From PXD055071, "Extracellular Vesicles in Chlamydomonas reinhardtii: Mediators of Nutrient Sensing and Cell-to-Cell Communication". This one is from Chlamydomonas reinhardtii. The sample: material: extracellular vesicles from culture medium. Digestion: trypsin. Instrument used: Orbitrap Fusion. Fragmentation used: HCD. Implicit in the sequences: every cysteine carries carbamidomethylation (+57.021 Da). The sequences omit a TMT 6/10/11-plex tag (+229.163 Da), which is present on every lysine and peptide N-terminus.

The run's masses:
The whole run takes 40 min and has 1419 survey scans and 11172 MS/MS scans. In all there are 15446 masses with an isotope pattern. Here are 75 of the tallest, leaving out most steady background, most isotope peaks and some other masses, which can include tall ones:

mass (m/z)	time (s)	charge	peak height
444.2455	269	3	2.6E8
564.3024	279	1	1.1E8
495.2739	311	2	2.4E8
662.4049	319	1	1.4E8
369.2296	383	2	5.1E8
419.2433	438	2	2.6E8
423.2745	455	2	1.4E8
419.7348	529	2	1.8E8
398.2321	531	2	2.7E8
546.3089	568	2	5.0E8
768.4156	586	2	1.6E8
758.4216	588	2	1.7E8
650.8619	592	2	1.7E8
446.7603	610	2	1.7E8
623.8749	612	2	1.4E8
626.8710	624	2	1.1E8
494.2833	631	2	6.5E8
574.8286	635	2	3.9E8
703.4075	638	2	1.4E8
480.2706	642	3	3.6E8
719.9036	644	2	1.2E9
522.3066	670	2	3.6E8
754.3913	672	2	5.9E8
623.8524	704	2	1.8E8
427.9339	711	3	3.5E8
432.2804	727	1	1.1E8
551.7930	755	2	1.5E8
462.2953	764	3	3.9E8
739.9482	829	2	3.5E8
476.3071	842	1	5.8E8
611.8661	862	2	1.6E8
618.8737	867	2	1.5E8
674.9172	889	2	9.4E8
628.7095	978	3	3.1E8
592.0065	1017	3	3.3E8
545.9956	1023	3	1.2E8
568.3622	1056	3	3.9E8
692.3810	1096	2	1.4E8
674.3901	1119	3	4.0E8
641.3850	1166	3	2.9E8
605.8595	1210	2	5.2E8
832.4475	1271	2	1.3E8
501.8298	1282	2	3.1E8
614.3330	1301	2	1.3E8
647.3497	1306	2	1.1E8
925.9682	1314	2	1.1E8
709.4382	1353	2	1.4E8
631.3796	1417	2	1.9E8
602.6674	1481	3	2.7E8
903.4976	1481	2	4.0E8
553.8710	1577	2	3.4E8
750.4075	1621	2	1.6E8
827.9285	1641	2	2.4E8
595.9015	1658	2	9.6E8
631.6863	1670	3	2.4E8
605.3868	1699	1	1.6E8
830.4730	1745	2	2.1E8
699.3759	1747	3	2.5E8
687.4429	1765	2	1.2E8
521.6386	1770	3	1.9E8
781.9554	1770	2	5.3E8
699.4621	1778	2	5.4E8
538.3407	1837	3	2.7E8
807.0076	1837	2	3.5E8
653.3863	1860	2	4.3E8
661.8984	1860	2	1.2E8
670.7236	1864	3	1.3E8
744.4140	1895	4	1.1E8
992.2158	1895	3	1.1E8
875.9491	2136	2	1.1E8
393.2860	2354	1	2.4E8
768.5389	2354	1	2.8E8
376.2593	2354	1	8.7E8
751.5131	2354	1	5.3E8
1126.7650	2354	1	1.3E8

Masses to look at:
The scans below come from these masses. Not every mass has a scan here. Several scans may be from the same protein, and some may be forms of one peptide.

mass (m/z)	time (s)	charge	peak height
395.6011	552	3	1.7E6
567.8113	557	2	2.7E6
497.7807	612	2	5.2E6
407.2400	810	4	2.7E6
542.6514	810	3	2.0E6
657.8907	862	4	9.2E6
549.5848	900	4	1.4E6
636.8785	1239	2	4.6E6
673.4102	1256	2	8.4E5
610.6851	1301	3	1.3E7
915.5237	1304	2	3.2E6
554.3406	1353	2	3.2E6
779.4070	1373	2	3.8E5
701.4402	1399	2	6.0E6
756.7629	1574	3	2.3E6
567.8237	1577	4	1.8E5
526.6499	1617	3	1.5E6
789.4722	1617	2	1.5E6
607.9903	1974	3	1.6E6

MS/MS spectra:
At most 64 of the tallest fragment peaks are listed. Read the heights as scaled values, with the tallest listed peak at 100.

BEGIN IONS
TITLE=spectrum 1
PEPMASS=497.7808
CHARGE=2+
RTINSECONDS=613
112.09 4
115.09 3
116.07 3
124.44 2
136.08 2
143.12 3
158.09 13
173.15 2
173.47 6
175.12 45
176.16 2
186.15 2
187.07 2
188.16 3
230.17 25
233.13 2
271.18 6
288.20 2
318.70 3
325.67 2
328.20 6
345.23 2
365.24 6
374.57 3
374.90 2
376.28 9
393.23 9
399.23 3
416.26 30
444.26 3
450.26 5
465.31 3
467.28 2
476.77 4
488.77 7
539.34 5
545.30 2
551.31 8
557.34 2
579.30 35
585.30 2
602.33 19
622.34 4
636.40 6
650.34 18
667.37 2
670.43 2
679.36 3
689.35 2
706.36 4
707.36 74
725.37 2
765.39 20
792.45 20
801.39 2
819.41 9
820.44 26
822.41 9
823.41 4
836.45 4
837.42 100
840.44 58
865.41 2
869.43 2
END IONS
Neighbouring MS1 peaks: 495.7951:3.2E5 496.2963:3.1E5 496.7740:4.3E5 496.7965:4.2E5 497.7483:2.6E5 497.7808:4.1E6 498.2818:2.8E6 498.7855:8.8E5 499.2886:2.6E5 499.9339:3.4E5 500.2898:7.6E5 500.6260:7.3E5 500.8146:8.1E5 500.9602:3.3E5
Proposed peptide: YGEAGLR
Conf.: very high
Could also be: n/a
From: Chloroplast DnaJ-like protein 1 (CDJ1, Q66YD3)
Peak annotations: 112.09 imm. R-17, 136.08 imm. Y, 158.09 y(1)-17, 175.12 y(1), 187.07 int(GE), 230.17 cleaved tag, 271.18 y(2)-17, 288.20 y(2), 328.20 y(3)-17, 345.23 y(3), 365.24 a(1), 393.23 b(1), 399.23 y(4)-17, 416.26 y(4), 450.26 b(2), 488.77 precursor-18(2+), 545.30 y(5), 551.31 a(3), 579.30 b(3), 585.30 y(6)-17, 602.33 y(6), 650.34 b(4), 679.36 a(5), 689.35 b(5)-18, 707.36 b(5), 792.45 a(6), 820.44 b(6)

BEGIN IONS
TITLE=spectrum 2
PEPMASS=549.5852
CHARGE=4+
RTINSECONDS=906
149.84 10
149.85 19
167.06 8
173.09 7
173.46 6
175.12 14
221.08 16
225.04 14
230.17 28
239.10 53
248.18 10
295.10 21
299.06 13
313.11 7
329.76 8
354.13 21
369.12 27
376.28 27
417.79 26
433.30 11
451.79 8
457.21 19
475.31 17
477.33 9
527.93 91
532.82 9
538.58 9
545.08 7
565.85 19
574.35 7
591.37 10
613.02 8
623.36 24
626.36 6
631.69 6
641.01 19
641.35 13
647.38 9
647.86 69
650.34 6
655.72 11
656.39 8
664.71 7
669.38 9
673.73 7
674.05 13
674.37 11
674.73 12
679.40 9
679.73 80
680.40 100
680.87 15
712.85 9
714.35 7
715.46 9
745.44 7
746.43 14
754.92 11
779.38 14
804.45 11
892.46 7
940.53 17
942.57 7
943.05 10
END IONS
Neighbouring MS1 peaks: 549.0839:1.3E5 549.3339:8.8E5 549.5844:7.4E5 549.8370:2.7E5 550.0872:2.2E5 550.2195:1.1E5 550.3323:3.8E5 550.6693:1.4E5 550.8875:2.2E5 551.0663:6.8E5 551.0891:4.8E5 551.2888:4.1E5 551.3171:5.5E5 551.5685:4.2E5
Proposed peptide: KVSELDDDKTK picked at isotope +1
Conf.: very high
Could also be: n/a
From: Uncharacterized protein (CHLRE_06g272850v5, A8HVP7)
Peak annotations: 230.17 cleaved tag, 376.28 y(1), 417.79 y(3)(2+), 451.79 b(4)(2+), 475.31 y(4)(2+), 477.33 y(2), 532.82 y(5)(2+), 545.08 precursor-17(4+), 565.85 b(6)(2+), 623.36 b(7)(2+), 680.87 b(8)(2+), 754.92 y(9)(2+), 804.45 y(10)(2+)

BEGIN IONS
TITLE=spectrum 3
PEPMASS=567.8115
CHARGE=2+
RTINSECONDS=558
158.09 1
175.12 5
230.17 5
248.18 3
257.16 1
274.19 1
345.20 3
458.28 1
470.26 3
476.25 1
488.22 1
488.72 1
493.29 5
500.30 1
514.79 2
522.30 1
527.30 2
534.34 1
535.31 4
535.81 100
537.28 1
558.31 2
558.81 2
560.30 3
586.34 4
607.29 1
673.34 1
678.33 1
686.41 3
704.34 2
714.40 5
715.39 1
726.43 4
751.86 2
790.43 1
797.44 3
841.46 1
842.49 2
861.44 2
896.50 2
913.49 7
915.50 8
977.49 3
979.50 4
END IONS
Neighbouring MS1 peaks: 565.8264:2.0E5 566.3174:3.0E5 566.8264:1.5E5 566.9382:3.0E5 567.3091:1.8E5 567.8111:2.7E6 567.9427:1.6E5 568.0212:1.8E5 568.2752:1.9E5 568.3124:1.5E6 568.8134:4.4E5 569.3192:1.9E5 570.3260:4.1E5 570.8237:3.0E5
Proposed peptide: DLQQM[+15.9949]VR
Conf.: high
Could also be: n/a
From: non-specific serine/threonine protein kinase (CHLRE_12g560350v5, A0A2K3D5H6)
Peak annotations: 158.09 y(1)-17, 175.12 y(1), 230.17 cleaved tag, 257.16 y(2)-17, 274.19 y(2), 345.20 b(1), 458.28 b(2), 535.81 precursor-64(2+), 558.81 precursor-18(2+), 586.34 b(3), 714.40 b(4), 726.43 y(6)-64, 790.43 y(6), 797.44 b(5)-64, 861.44 b(5)

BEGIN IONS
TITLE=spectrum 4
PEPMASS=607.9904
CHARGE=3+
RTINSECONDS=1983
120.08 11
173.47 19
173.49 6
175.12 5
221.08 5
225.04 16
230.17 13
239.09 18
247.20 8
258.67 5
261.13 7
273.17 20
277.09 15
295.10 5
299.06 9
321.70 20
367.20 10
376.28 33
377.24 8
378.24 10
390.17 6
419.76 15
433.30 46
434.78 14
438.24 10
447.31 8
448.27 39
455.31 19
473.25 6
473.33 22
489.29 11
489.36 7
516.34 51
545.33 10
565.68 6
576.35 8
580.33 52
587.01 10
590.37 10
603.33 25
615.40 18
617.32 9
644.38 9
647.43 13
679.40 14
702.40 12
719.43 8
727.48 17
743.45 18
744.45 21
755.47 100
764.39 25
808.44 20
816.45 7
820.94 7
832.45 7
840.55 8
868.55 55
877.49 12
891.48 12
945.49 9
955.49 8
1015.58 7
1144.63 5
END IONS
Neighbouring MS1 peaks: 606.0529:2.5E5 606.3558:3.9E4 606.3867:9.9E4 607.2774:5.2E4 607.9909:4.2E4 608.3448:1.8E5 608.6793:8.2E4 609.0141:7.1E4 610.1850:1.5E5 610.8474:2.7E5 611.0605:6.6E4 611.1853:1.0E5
Proposed peptide: TSANVNELFEEIAR
Conf.: high
Could also be: n/a
From: Uncharacterized protein (CHLRE_12g517400v5, A8J6A0)
Peak annotations: 120.08 imm. F, 175.12 y(1), 230.17 cleaved tag, 489.29 b(3), 603.33 b(4), 617.32 y(5), 702.40 b(5), 764.39 y(6), 816.45 b(6), 877.49 y(7), 945.49 b(7)
Apparently also in the isolation window: FAPPLLM[+15.9949]EVM[+15.9949]GK/3 at m/z 608.35, with 376.28 y(1), 433.30 y(2), 448.27 b(2), 545.33 b(3), 580.33 y(3), 679.40 y(4), 755.47 b(5), 808.44 y(5), 868.55 b(6), 1015.58 b(7), 1144.63 b(8)

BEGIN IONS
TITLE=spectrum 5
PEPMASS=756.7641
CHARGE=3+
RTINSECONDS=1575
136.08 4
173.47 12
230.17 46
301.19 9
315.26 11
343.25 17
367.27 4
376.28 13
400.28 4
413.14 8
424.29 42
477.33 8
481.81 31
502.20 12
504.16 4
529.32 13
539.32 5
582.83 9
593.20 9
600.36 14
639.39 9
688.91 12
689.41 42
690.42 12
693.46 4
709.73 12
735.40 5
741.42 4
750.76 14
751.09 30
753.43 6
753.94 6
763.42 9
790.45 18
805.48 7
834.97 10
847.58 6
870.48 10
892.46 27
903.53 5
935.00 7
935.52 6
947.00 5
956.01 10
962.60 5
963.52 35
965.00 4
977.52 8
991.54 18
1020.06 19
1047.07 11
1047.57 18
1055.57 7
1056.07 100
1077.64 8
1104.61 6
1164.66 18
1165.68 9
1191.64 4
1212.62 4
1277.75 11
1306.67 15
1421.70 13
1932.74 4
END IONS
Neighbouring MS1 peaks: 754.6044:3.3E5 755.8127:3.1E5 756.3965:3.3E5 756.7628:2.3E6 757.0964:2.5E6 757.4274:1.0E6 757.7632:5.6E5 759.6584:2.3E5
Proposed peptide: IGEAYEVLSDDNKK
Conf.: very high
Could also be: n/a
From: Chloroplast DnaJ-like protein 1 (CDJ1, Q66YD3)
Peak annotations: 136.08 imm. Y, 230.17 cleaved tag, 315.26 a(1), 343.25 b(1), 367.27 y(2)(2+), 376.28 y(1), 400.28 b(2), 424.29 y(3)(2+), 481.81 y(4)(2+), 529.32 b(3), 539.32 y(5)(2+), 582.83 y(6)(2+), 600.36 b(4), 639.39 y(7)(2+), 688.91 y(8)(2+), 750.76 precursor-18(3+), 751.09 precursor-17(3+), 753.43 y(9)(2+), 753.94 y(9)(2+) isotope, 763.42 b(5), 834.97 y(10)(2+), 847.58 y(3), 870.48 y(11)(2+), 892.46 b(6), 935.00 y(12)(2+), 947.00 b(13)(2+), 962.60 y(4), 963.52 y(13)(2+), 991.54 b(7), 1077.64 y(5), 1104.61 b(8), 1164.66 y(6), 1191.64 b(9), 1277.75 y(7), 1306.67 b(10), 1421.70 b(11)

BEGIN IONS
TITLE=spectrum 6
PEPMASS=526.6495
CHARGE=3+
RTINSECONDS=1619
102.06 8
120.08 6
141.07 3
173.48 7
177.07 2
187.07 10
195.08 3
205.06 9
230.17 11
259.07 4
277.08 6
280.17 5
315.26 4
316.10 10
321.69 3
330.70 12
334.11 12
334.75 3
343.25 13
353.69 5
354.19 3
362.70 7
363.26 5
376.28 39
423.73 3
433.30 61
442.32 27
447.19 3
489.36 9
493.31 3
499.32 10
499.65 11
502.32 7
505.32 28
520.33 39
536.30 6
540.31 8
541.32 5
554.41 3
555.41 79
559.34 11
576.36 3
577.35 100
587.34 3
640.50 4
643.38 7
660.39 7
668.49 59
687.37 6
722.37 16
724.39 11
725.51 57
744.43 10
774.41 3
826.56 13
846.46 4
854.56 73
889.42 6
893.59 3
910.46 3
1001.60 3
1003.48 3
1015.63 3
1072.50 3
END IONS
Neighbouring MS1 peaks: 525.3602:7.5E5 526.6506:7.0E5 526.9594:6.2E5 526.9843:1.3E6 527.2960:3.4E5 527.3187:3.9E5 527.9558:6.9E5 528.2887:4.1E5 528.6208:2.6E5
Proposed peptide: LVLLGEM[+15.9949]GSGK
Conf.: very high
Could also be: n/a
From: Uncharacterized protein (CHLRE_12g517400v5, A8J6A0)
Peak annotations: 102.06 imm. E, 177.07 int(M[+15.9949]G-28), 187.07 int(GE), 205.06 int(M[+15.9949]G), 230.17 cleaved tag, 259.07 int(EM[+15.9949]-18), 277.08 int(EM[+15.9949]), 280.17 y(4)-18(2+), 315.26 a(1), 316.10 int(GEM[+15.9949]-18), 330.70 y(5)-64(2+), 334.11 int(GEM[+15.9949]), 343.25 b(1), 353.69 y(5)-18(2+), 354.19 y(5)-17(2+), 362.70 y(5)(2+), 376.28 y(1), 433.30 y(2), 442.32 b(2), 447.19 int(LGEM[+15.9949]), 502.32 y(3)-18, 505.32 precursor-64(3+), 520.33 y(3), 555.41 b(3), 559.34 y(4)-18, 577.35 y(4), 640.50 a(4), 660.39 y(5)-64, 668.49 b(4), 724.39 y(5), 725.51 b(5), 826.56 a(6), 854.56 b(6)

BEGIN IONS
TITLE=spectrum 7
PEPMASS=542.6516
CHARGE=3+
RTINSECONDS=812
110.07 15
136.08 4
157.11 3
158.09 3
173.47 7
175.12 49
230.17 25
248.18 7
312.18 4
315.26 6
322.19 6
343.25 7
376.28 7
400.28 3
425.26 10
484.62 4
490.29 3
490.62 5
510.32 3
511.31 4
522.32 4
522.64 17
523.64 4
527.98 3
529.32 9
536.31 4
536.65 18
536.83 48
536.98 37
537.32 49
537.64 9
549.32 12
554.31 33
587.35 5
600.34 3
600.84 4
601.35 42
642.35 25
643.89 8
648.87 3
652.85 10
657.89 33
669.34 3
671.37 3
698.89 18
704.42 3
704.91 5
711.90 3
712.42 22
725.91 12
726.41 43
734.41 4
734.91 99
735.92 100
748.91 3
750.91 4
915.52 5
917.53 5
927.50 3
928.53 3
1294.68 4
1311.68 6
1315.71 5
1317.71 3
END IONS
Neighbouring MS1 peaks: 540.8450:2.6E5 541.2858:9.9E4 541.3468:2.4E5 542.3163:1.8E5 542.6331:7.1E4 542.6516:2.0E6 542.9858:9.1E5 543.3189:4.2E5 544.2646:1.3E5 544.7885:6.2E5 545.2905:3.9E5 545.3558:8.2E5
Proposed peptide: IGEAKDELHR
Conf.: very high
Could also be: n/a
From: ADP-ribosylation factor (CHLRE_02g142687v5, A8IL29)
Peak annotations: 110.07 imm. H, 157.11 y(1)-18, 158.09 y(1)-17, 175.12 y(1), 230.17 cleaved tag, 312.18 y(2), 315.26 a(1), 343.25 b(1), 400.28 b(2), 425.26 y(3), 511.31 b(3)-18, 529.32 b(3), 536.65 precursor-18(3+), 536.83 b(6)(2+), 536.98 precursor-17(3+), 549.32 y(7)(2+), 554.31 y(4), 601.35 b(7)(2+), 642.35 y(9)(2+), 657.89 b(8)(2+), 669.34 y(5), 726.41 b(9)(2+)

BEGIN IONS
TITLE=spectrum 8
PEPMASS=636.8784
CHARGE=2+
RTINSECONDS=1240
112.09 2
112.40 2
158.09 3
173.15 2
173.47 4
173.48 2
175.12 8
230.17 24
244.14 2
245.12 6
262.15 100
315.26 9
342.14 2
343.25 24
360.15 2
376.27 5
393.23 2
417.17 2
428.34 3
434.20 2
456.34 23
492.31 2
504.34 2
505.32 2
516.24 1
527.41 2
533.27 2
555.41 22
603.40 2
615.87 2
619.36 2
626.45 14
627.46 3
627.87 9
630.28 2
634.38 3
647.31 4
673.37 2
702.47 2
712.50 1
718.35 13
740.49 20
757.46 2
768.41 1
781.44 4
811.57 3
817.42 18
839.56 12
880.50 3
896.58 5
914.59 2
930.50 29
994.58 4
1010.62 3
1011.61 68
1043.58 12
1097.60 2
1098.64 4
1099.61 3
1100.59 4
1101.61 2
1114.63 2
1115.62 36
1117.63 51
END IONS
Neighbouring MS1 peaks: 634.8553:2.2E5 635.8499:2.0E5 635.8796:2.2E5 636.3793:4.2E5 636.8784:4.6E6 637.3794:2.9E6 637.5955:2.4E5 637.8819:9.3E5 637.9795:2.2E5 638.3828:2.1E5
Proposed peptide: LLVANVGDSR
Conf.: very high
Could also be: n/a
From: protein-serine/threonine phosphatase (CHLRE_12g529150v5, A0A2K3D4N8)
Peak annotations: 112.09 imm. R-17, 158.09 y(1)-17, 175.12 y(1), 230.17 cleaved tag, 244.14 y(2)-18, 245.12 y(2)-17, 262.15 y(2), 315.26 a(1), 343.25 b(1), 360.15 y(3)-17, 417.17 y(4)-17, 428.34 a(2), 434.20 y(4), 456.34 b(2), 516.24 y(5)-17, 527.41 a(3), 533.27 y(5), 555.41 b(3), 626.45 b(4), 627.87 precursor-18(2+), 630.28 y(6)-17, 647.31 y(6), 712.50 a(5), 718.35 y(7), 740.49 b(5), 817.42 y(8), 839.56 b(6), 896.58 b(7), 930.50 y(9), 994.58 b(8)-17, 1011.61 b(8), 1098.64 b(9)

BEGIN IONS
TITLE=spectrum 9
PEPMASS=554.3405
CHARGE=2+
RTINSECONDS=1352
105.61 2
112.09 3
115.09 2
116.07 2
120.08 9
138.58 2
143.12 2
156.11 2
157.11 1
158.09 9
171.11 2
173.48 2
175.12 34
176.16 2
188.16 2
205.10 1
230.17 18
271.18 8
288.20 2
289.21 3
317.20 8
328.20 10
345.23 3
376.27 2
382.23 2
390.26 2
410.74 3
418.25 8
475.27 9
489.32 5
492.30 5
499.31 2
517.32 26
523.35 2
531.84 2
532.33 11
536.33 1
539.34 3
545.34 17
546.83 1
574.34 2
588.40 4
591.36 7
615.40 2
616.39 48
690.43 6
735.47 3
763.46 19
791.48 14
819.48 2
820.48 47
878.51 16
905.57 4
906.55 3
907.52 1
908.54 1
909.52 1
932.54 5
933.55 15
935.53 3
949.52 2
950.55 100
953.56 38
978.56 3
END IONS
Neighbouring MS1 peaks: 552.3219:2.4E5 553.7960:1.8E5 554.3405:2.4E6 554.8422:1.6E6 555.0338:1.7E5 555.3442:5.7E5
Proposed peptide: STVVFGLR
Conf.: very high
Could also be: n/a
From: Uncharacterized protein (CHLRE_06g272850v5, A8HVP7)
Peak annotations: 112.09 imm. R-17, 120.08 imm. F, 143.12 int(GL-28), 157.11 y(1)-18, 158.09 y(1)-17, 171.11 int(GL), 175.12 y(1), 205.10 int(FG), 230.17 cleaved tag, 271.18 y(2)-17, 288.20 y(2), 289.21 a(1), 317.20 b(1), 328.20 y(3)-17, 345.23 y(3), 390.26 a(2), 418.25 b(2), 475.27 y(4)-17, 489.32 a(3), 492.30 y(4), 499.31 b(3)-18, 517.32 b(3), 545.34 precursor-18(2+), 574.34 y(5)-17, 591.36 y(5), 616.39 b(4), 690.43 y(6), 735.47 a(5), 763.46 b(5), 791.48 y(7), 820.48 b(6)

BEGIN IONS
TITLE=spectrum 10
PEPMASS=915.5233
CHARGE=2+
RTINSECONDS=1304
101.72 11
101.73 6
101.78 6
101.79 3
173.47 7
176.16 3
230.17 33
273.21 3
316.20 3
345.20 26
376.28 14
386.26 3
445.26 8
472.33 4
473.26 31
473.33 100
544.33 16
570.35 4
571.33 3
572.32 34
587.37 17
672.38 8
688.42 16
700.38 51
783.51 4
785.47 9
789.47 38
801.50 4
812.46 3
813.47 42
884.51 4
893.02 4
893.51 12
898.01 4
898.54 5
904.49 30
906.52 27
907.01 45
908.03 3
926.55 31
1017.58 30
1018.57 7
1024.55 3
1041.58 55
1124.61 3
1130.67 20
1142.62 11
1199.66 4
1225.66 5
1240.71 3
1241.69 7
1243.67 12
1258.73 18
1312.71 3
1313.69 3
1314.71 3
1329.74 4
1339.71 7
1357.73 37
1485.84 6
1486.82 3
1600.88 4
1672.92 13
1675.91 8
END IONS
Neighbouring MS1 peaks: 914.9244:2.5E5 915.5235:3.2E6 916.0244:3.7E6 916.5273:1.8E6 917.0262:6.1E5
Proposed peptide: DQVQLLDTTNPK
Conf.: very high
Could also be: n/a
From: Methanethiol oxidase (CHLRE_13g585000v5, A0A2K3D0M7)
Peak annotations: 230.17 cleaved tag, 345.20 b(1), 376.28 y(1), 445.26 a(2), 473.26 b(2), 473.33 y(2), 544.33 a(3), 570.35 y(3)-17, 572.32 b(3), 587.37 y(3), 672.38 a(4), 688.42 y(4), 700.38 b(4), 785.47 a(5), 789.47 y(5), 813.47 b(5), 904.49 y(6), 906.52 precursor-18(2+), 907.01 precursor-17(2+), 926.55 b(6), 1017.58 y(7), 1024.55 b(7)-17, 1041.58 b(7), 1124.61 b(8)-18, 1130.67 y(8), 1142.62 b(8), 1225.66 b(9)-18, 1240.71 y(9)-18, 1241.69 y(9)-17, 1243.67 b(9), 1258.73 y(9), 1339.71 b(10)-18, 1357.73 b(10), 1485.84 y(11)

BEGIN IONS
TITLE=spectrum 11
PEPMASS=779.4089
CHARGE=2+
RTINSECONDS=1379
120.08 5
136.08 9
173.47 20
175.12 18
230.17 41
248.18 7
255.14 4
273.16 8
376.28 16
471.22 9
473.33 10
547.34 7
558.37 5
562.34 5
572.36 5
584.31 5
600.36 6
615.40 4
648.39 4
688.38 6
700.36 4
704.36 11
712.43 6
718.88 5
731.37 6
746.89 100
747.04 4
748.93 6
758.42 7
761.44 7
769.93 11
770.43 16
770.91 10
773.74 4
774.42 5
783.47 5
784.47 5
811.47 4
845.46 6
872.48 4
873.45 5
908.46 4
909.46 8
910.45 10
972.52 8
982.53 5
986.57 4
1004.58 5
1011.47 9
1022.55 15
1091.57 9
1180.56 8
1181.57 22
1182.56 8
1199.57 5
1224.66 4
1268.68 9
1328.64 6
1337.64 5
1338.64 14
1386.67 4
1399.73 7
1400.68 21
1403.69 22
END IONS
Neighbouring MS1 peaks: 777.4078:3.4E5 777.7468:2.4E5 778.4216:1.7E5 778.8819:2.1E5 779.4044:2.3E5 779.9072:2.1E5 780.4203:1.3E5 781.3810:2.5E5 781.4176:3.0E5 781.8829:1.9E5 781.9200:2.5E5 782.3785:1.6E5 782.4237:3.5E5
Proposed peptide: FGITYGNGCLAR
Conf.: high
Could also be: n/a
From: Kazal-like domain-containing protein (CHLRE_17g731800v5, A0A2K3CR10)
Peak annotations: 120.08 imm. F, 136.08 imm. Y, 175.12 y(1), 230.17 cleaved tag, 547.34 b(3), 648.39 b(4), 811.47 b(5), 982.53 b(7), 1011.47 y(9), 1181.57 y(11), 1182.56 b(9)-17, 1199.57 b(9)

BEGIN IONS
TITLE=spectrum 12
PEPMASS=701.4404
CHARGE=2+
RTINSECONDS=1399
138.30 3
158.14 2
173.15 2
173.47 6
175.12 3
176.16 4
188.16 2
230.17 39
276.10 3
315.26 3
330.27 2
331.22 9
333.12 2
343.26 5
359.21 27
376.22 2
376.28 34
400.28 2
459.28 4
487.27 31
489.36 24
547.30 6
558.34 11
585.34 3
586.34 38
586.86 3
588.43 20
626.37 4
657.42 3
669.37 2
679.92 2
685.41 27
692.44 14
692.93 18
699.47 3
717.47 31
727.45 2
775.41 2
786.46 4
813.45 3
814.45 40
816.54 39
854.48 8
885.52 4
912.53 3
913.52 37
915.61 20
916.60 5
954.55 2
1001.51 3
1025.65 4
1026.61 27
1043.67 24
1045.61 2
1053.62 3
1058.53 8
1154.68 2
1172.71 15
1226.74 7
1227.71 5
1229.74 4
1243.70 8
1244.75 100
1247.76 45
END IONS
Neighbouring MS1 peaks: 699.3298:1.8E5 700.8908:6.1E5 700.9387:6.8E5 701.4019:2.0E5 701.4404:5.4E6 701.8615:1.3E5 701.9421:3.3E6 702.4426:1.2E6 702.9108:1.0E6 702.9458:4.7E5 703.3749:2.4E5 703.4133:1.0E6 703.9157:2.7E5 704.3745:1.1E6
Proposed peptide: EQVVEVLK
Conf.: very high
Could also be: n/a
From: Uncharacterized protein (CHLRE_06g272850v5, A8HVP7)
Peak annotations: 230.17 cleaved tag, 331.22 a(1), 359.21 b(1), 376.28 y(1), 459.28 a(2), 487.27 b(2), 489.36 y(2), 558.34 a(3), 586.34 b(3), 588.43 y(3), 657.42 a(4), 685.41 b(4), 692.44 precursor-18(2+), 692.93 precursor-17(2+), 699.47 y(4)-18, 717.47 y(4), 786.46 a(5), 814.45 b(5), 816.54 y(5), 885.52 a(6), 913.52 b(6), 915.61 y(6), 1026.61 b(7), 1043.67 y(7)

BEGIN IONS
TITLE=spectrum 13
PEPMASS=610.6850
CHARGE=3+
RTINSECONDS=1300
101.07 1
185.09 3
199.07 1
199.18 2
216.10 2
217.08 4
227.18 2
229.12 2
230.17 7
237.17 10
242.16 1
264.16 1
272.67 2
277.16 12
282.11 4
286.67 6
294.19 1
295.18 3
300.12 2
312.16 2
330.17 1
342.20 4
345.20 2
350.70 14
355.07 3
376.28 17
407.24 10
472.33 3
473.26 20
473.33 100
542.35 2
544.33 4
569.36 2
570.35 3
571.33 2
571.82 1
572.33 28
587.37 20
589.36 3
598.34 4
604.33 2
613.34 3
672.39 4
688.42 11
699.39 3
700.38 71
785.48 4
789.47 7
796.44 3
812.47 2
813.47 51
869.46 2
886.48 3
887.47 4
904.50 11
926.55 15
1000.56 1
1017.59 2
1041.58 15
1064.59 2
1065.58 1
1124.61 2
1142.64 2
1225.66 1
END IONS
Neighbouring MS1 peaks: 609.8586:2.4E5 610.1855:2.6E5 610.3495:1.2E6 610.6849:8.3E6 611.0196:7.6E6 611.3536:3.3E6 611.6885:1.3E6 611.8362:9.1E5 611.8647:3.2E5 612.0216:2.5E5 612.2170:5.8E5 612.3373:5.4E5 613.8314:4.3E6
The same neutral mass as scan 10, in a different charge state and at about the same time. Recurring here: scan 10's b(7), y(1), y(2), y(3), y(4), y(5), y(6) and y(7).
Proposed peptide: DQVQLLDTTNPK
Conf.: very high
Could also be: n/a
From: Methanethiol oxidase (CHLRE_13g585000v5, A0A2K3D0M7)
Peak annotations: 101.07 imm. Q, 199.07 int(DT-18), 199.18 int(LL-28), 216.10 int(TN), 217.08 int(DT), 227.18 int(LL), 229.12 int(LD), 230.17 cleaved tag, 237.17 y(2)(2+), 294.19 y(3)(2+), 312.16 int(LDT-18), 330.17 int(LDT), 342.20 int(LLD), 345.20 b(1), 376.28 y(1), 473.26 b(2), 473.33 y(2), 544.33 a(3), 569.36 y(3)-18, 570.35 y(3)-17, 572.33 b(3), 587.37 y(3), 672.39 a(4), 688.42 y(4), 700.38 b(4), 785.48 a(5), 789.47 y(5), 796.44 b(5)-17, 813.47 b(5), 886.48 y(6)-18, 887.47 y(6)-17, 904.50 y(6), 926.55 b(6), 1000.56 y(7)-17, 1017.59 y(7), 1041.58 b(7), 1124.61 b(8)-18, 1225.66 b(9)-18

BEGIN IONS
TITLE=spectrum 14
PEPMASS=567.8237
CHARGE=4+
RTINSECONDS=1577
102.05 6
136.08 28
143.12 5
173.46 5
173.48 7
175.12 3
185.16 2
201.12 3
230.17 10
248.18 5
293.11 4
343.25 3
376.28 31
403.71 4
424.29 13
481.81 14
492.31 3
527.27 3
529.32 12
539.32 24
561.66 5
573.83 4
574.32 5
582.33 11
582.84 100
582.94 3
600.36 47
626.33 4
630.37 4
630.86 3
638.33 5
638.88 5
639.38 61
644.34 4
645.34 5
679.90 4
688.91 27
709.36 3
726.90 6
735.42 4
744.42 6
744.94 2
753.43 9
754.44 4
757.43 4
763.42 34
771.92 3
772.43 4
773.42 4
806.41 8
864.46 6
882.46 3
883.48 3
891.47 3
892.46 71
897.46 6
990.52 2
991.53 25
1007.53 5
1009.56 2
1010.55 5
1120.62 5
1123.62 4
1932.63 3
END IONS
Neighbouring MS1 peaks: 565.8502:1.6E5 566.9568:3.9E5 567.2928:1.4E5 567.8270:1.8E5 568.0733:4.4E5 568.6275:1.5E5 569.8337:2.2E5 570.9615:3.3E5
Same neutral mass as scan 5, in a different charge state and at about the same time. Shared peaks include scan 5's y(1), y(3)(2+), y(4)(2+), y(5)(2+), y(6)(2+), y(7)(2+), y(8)(2+) and y(9)(2+).
Proposed peptide: IGEAYEVLSDDNKK
Conf.: very high
Could also be: n/a
From: Chloroplast DnaJ-like protein 1 (CDJ1, Q66YD3)
Peak annotations: 102.05 imm. E, 136.08 imm. Y, 201.12 int(LS), 230.17 cleaved tag, 293.11 int(YE), 343.25 b(1), 376.28 y(1), 424.29 y(3)(2+), 481.81 y(4)(2+), 529.32 b(3), 539.32 y(5)(2+), 573.83 y(6)-18(2+), 574.32 y(6)-17(2+), 582.84 y(6)(2+), 600.36 b(4), 630.37 y(7)-18(2+), 630.86 y(7)-17(2+), 639.38 y(7)(2+), 679.90 y(8)-18(2+), 688.91 y(8)(2+), 735.42 a(5), 744.42 y(9)-18(2+), 753.43 y(9)(2+), 763.42 b(5), 892.46 b(6), 991.53 b(7)

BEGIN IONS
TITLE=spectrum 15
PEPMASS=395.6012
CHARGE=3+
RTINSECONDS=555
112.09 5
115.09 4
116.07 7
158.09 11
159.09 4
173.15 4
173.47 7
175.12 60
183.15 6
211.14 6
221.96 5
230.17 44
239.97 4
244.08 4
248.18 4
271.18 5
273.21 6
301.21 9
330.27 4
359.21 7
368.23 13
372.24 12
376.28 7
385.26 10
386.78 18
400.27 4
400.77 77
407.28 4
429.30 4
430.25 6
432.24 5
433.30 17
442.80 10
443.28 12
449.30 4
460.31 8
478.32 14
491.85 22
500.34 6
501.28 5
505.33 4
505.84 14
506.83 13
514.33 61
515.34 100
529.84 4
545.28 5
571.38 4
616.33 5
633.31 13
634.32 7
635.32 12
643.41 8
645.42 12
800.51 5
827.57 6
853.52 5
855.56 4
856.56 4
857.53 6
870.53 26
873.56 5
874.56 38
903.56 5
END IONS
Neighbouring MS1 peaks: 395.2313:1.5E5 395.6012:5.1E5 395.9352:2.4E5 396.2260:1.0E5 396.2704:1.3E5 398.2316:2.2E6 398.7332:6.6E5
Proposed peptide: AAAPLKR
Conf.: very low
Could also be: n/a
From: Uncharacterized protein (CHLRE_10g439900v5, A0A2K3DAF7), if the peptide is right
Peak annotations: 112.09 imm. R-17, 158.09 y(1)-17, 175.12 y(1), 230.17 cleaved tag, 273.21 a(1), 301.21 b(1), 372.24 b(2), 407.28 y(5)(2+), 442.80 y(6)(2+), 443.28 b(3), 505.84 b(6)(2+)

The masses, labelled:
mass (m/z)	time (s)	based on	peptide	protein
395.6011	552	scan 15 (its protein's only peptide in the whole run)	AAAPLKR (only a guess)	Uncharacterized protein (A0A2K3DAF7), if the peptide is right (rests on one peptide)
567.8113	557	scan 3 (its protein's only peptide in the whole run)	DLQQM[+15.9949]VR	non-specific serine/threonine protein kinase (A0A2K3D5H6) (rests on one peptide)
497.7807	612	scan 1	YGEAGLR	CDJ1
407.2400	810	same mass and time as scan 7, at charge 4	IGEAKDELHR	ADP-ribosylation factor (A8IL29)
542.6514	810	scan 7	IGEAKDELHR	ADP-ribosylation factor (A8IL29)
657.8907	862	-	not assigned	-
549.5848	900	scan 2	KVSELDDDKTK picked at isotope +1	Uncharacterized protein (A8HVP7)
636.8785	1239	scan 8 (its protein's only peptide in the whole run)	LLVANVGDSR	protein-serine/threonine phosphatase (A0A2K3D4N8) (rests on one peptide)
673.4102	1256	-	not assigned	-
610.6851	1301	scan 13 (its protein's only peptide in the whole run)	DQVQLLDTTNPK	Methanethiol oxidase (A0A2K3D0M7) (rests on one peptide)
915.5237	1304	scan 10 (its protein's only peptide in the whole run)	DQVQLLDTTNPK	Methanethiol oxidase (A0A2K3D0M7) (rests on one peptide)
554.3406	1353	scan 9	STVVFGLR	Uncharacterized protein (A8HVP7)
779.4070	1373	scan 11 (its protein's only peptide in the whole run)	FGITYGNGCLAR	Kazal-like domain-containing protein (A0A2K3CR10) (rests on one peptide)
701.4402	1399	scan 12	EQVVEVLK	Uncharacterized protein (A8HVP7)
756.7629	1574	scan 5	IGEAYEVLSDDNKK	CDJ1
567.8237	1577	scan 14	IGEAYEVLSDDNKK	CDJ1
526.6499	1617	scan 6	LVLLGEM[+15.9949]GSGK	Uncharacterized protein (A8J6A0)
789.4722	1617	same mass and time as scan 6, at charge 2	LVLLGEM[+15.9949]GSGK	Uncharacterized protein (A8J6A0)
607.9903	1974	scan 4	TSANVNELFEEIAR	Uncharacterized protein (A8J6A0)

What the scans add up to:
- Scans 1, 5 and 14: 2 peptides of Chloroplast DnaJ-like protein 1 (CDJ1, Q66YD3). These scans cover residues 92-105 and 111-117 of its 418 residues.
- Scans 2, 9 and 12: 3 peptides of Uncharacterized protein (CHLRE_06g272850v5, A8HVP7). These scans cover residues 42-49, 55-62 and 217-227 of its 235 residues.
- Scans 4 and 6: 2 peptides of Uncharacterized protein (CHLRE_12g517400v5, A8J6A0). These scans cover residues 16-26 and 157-170 of its 202 residues.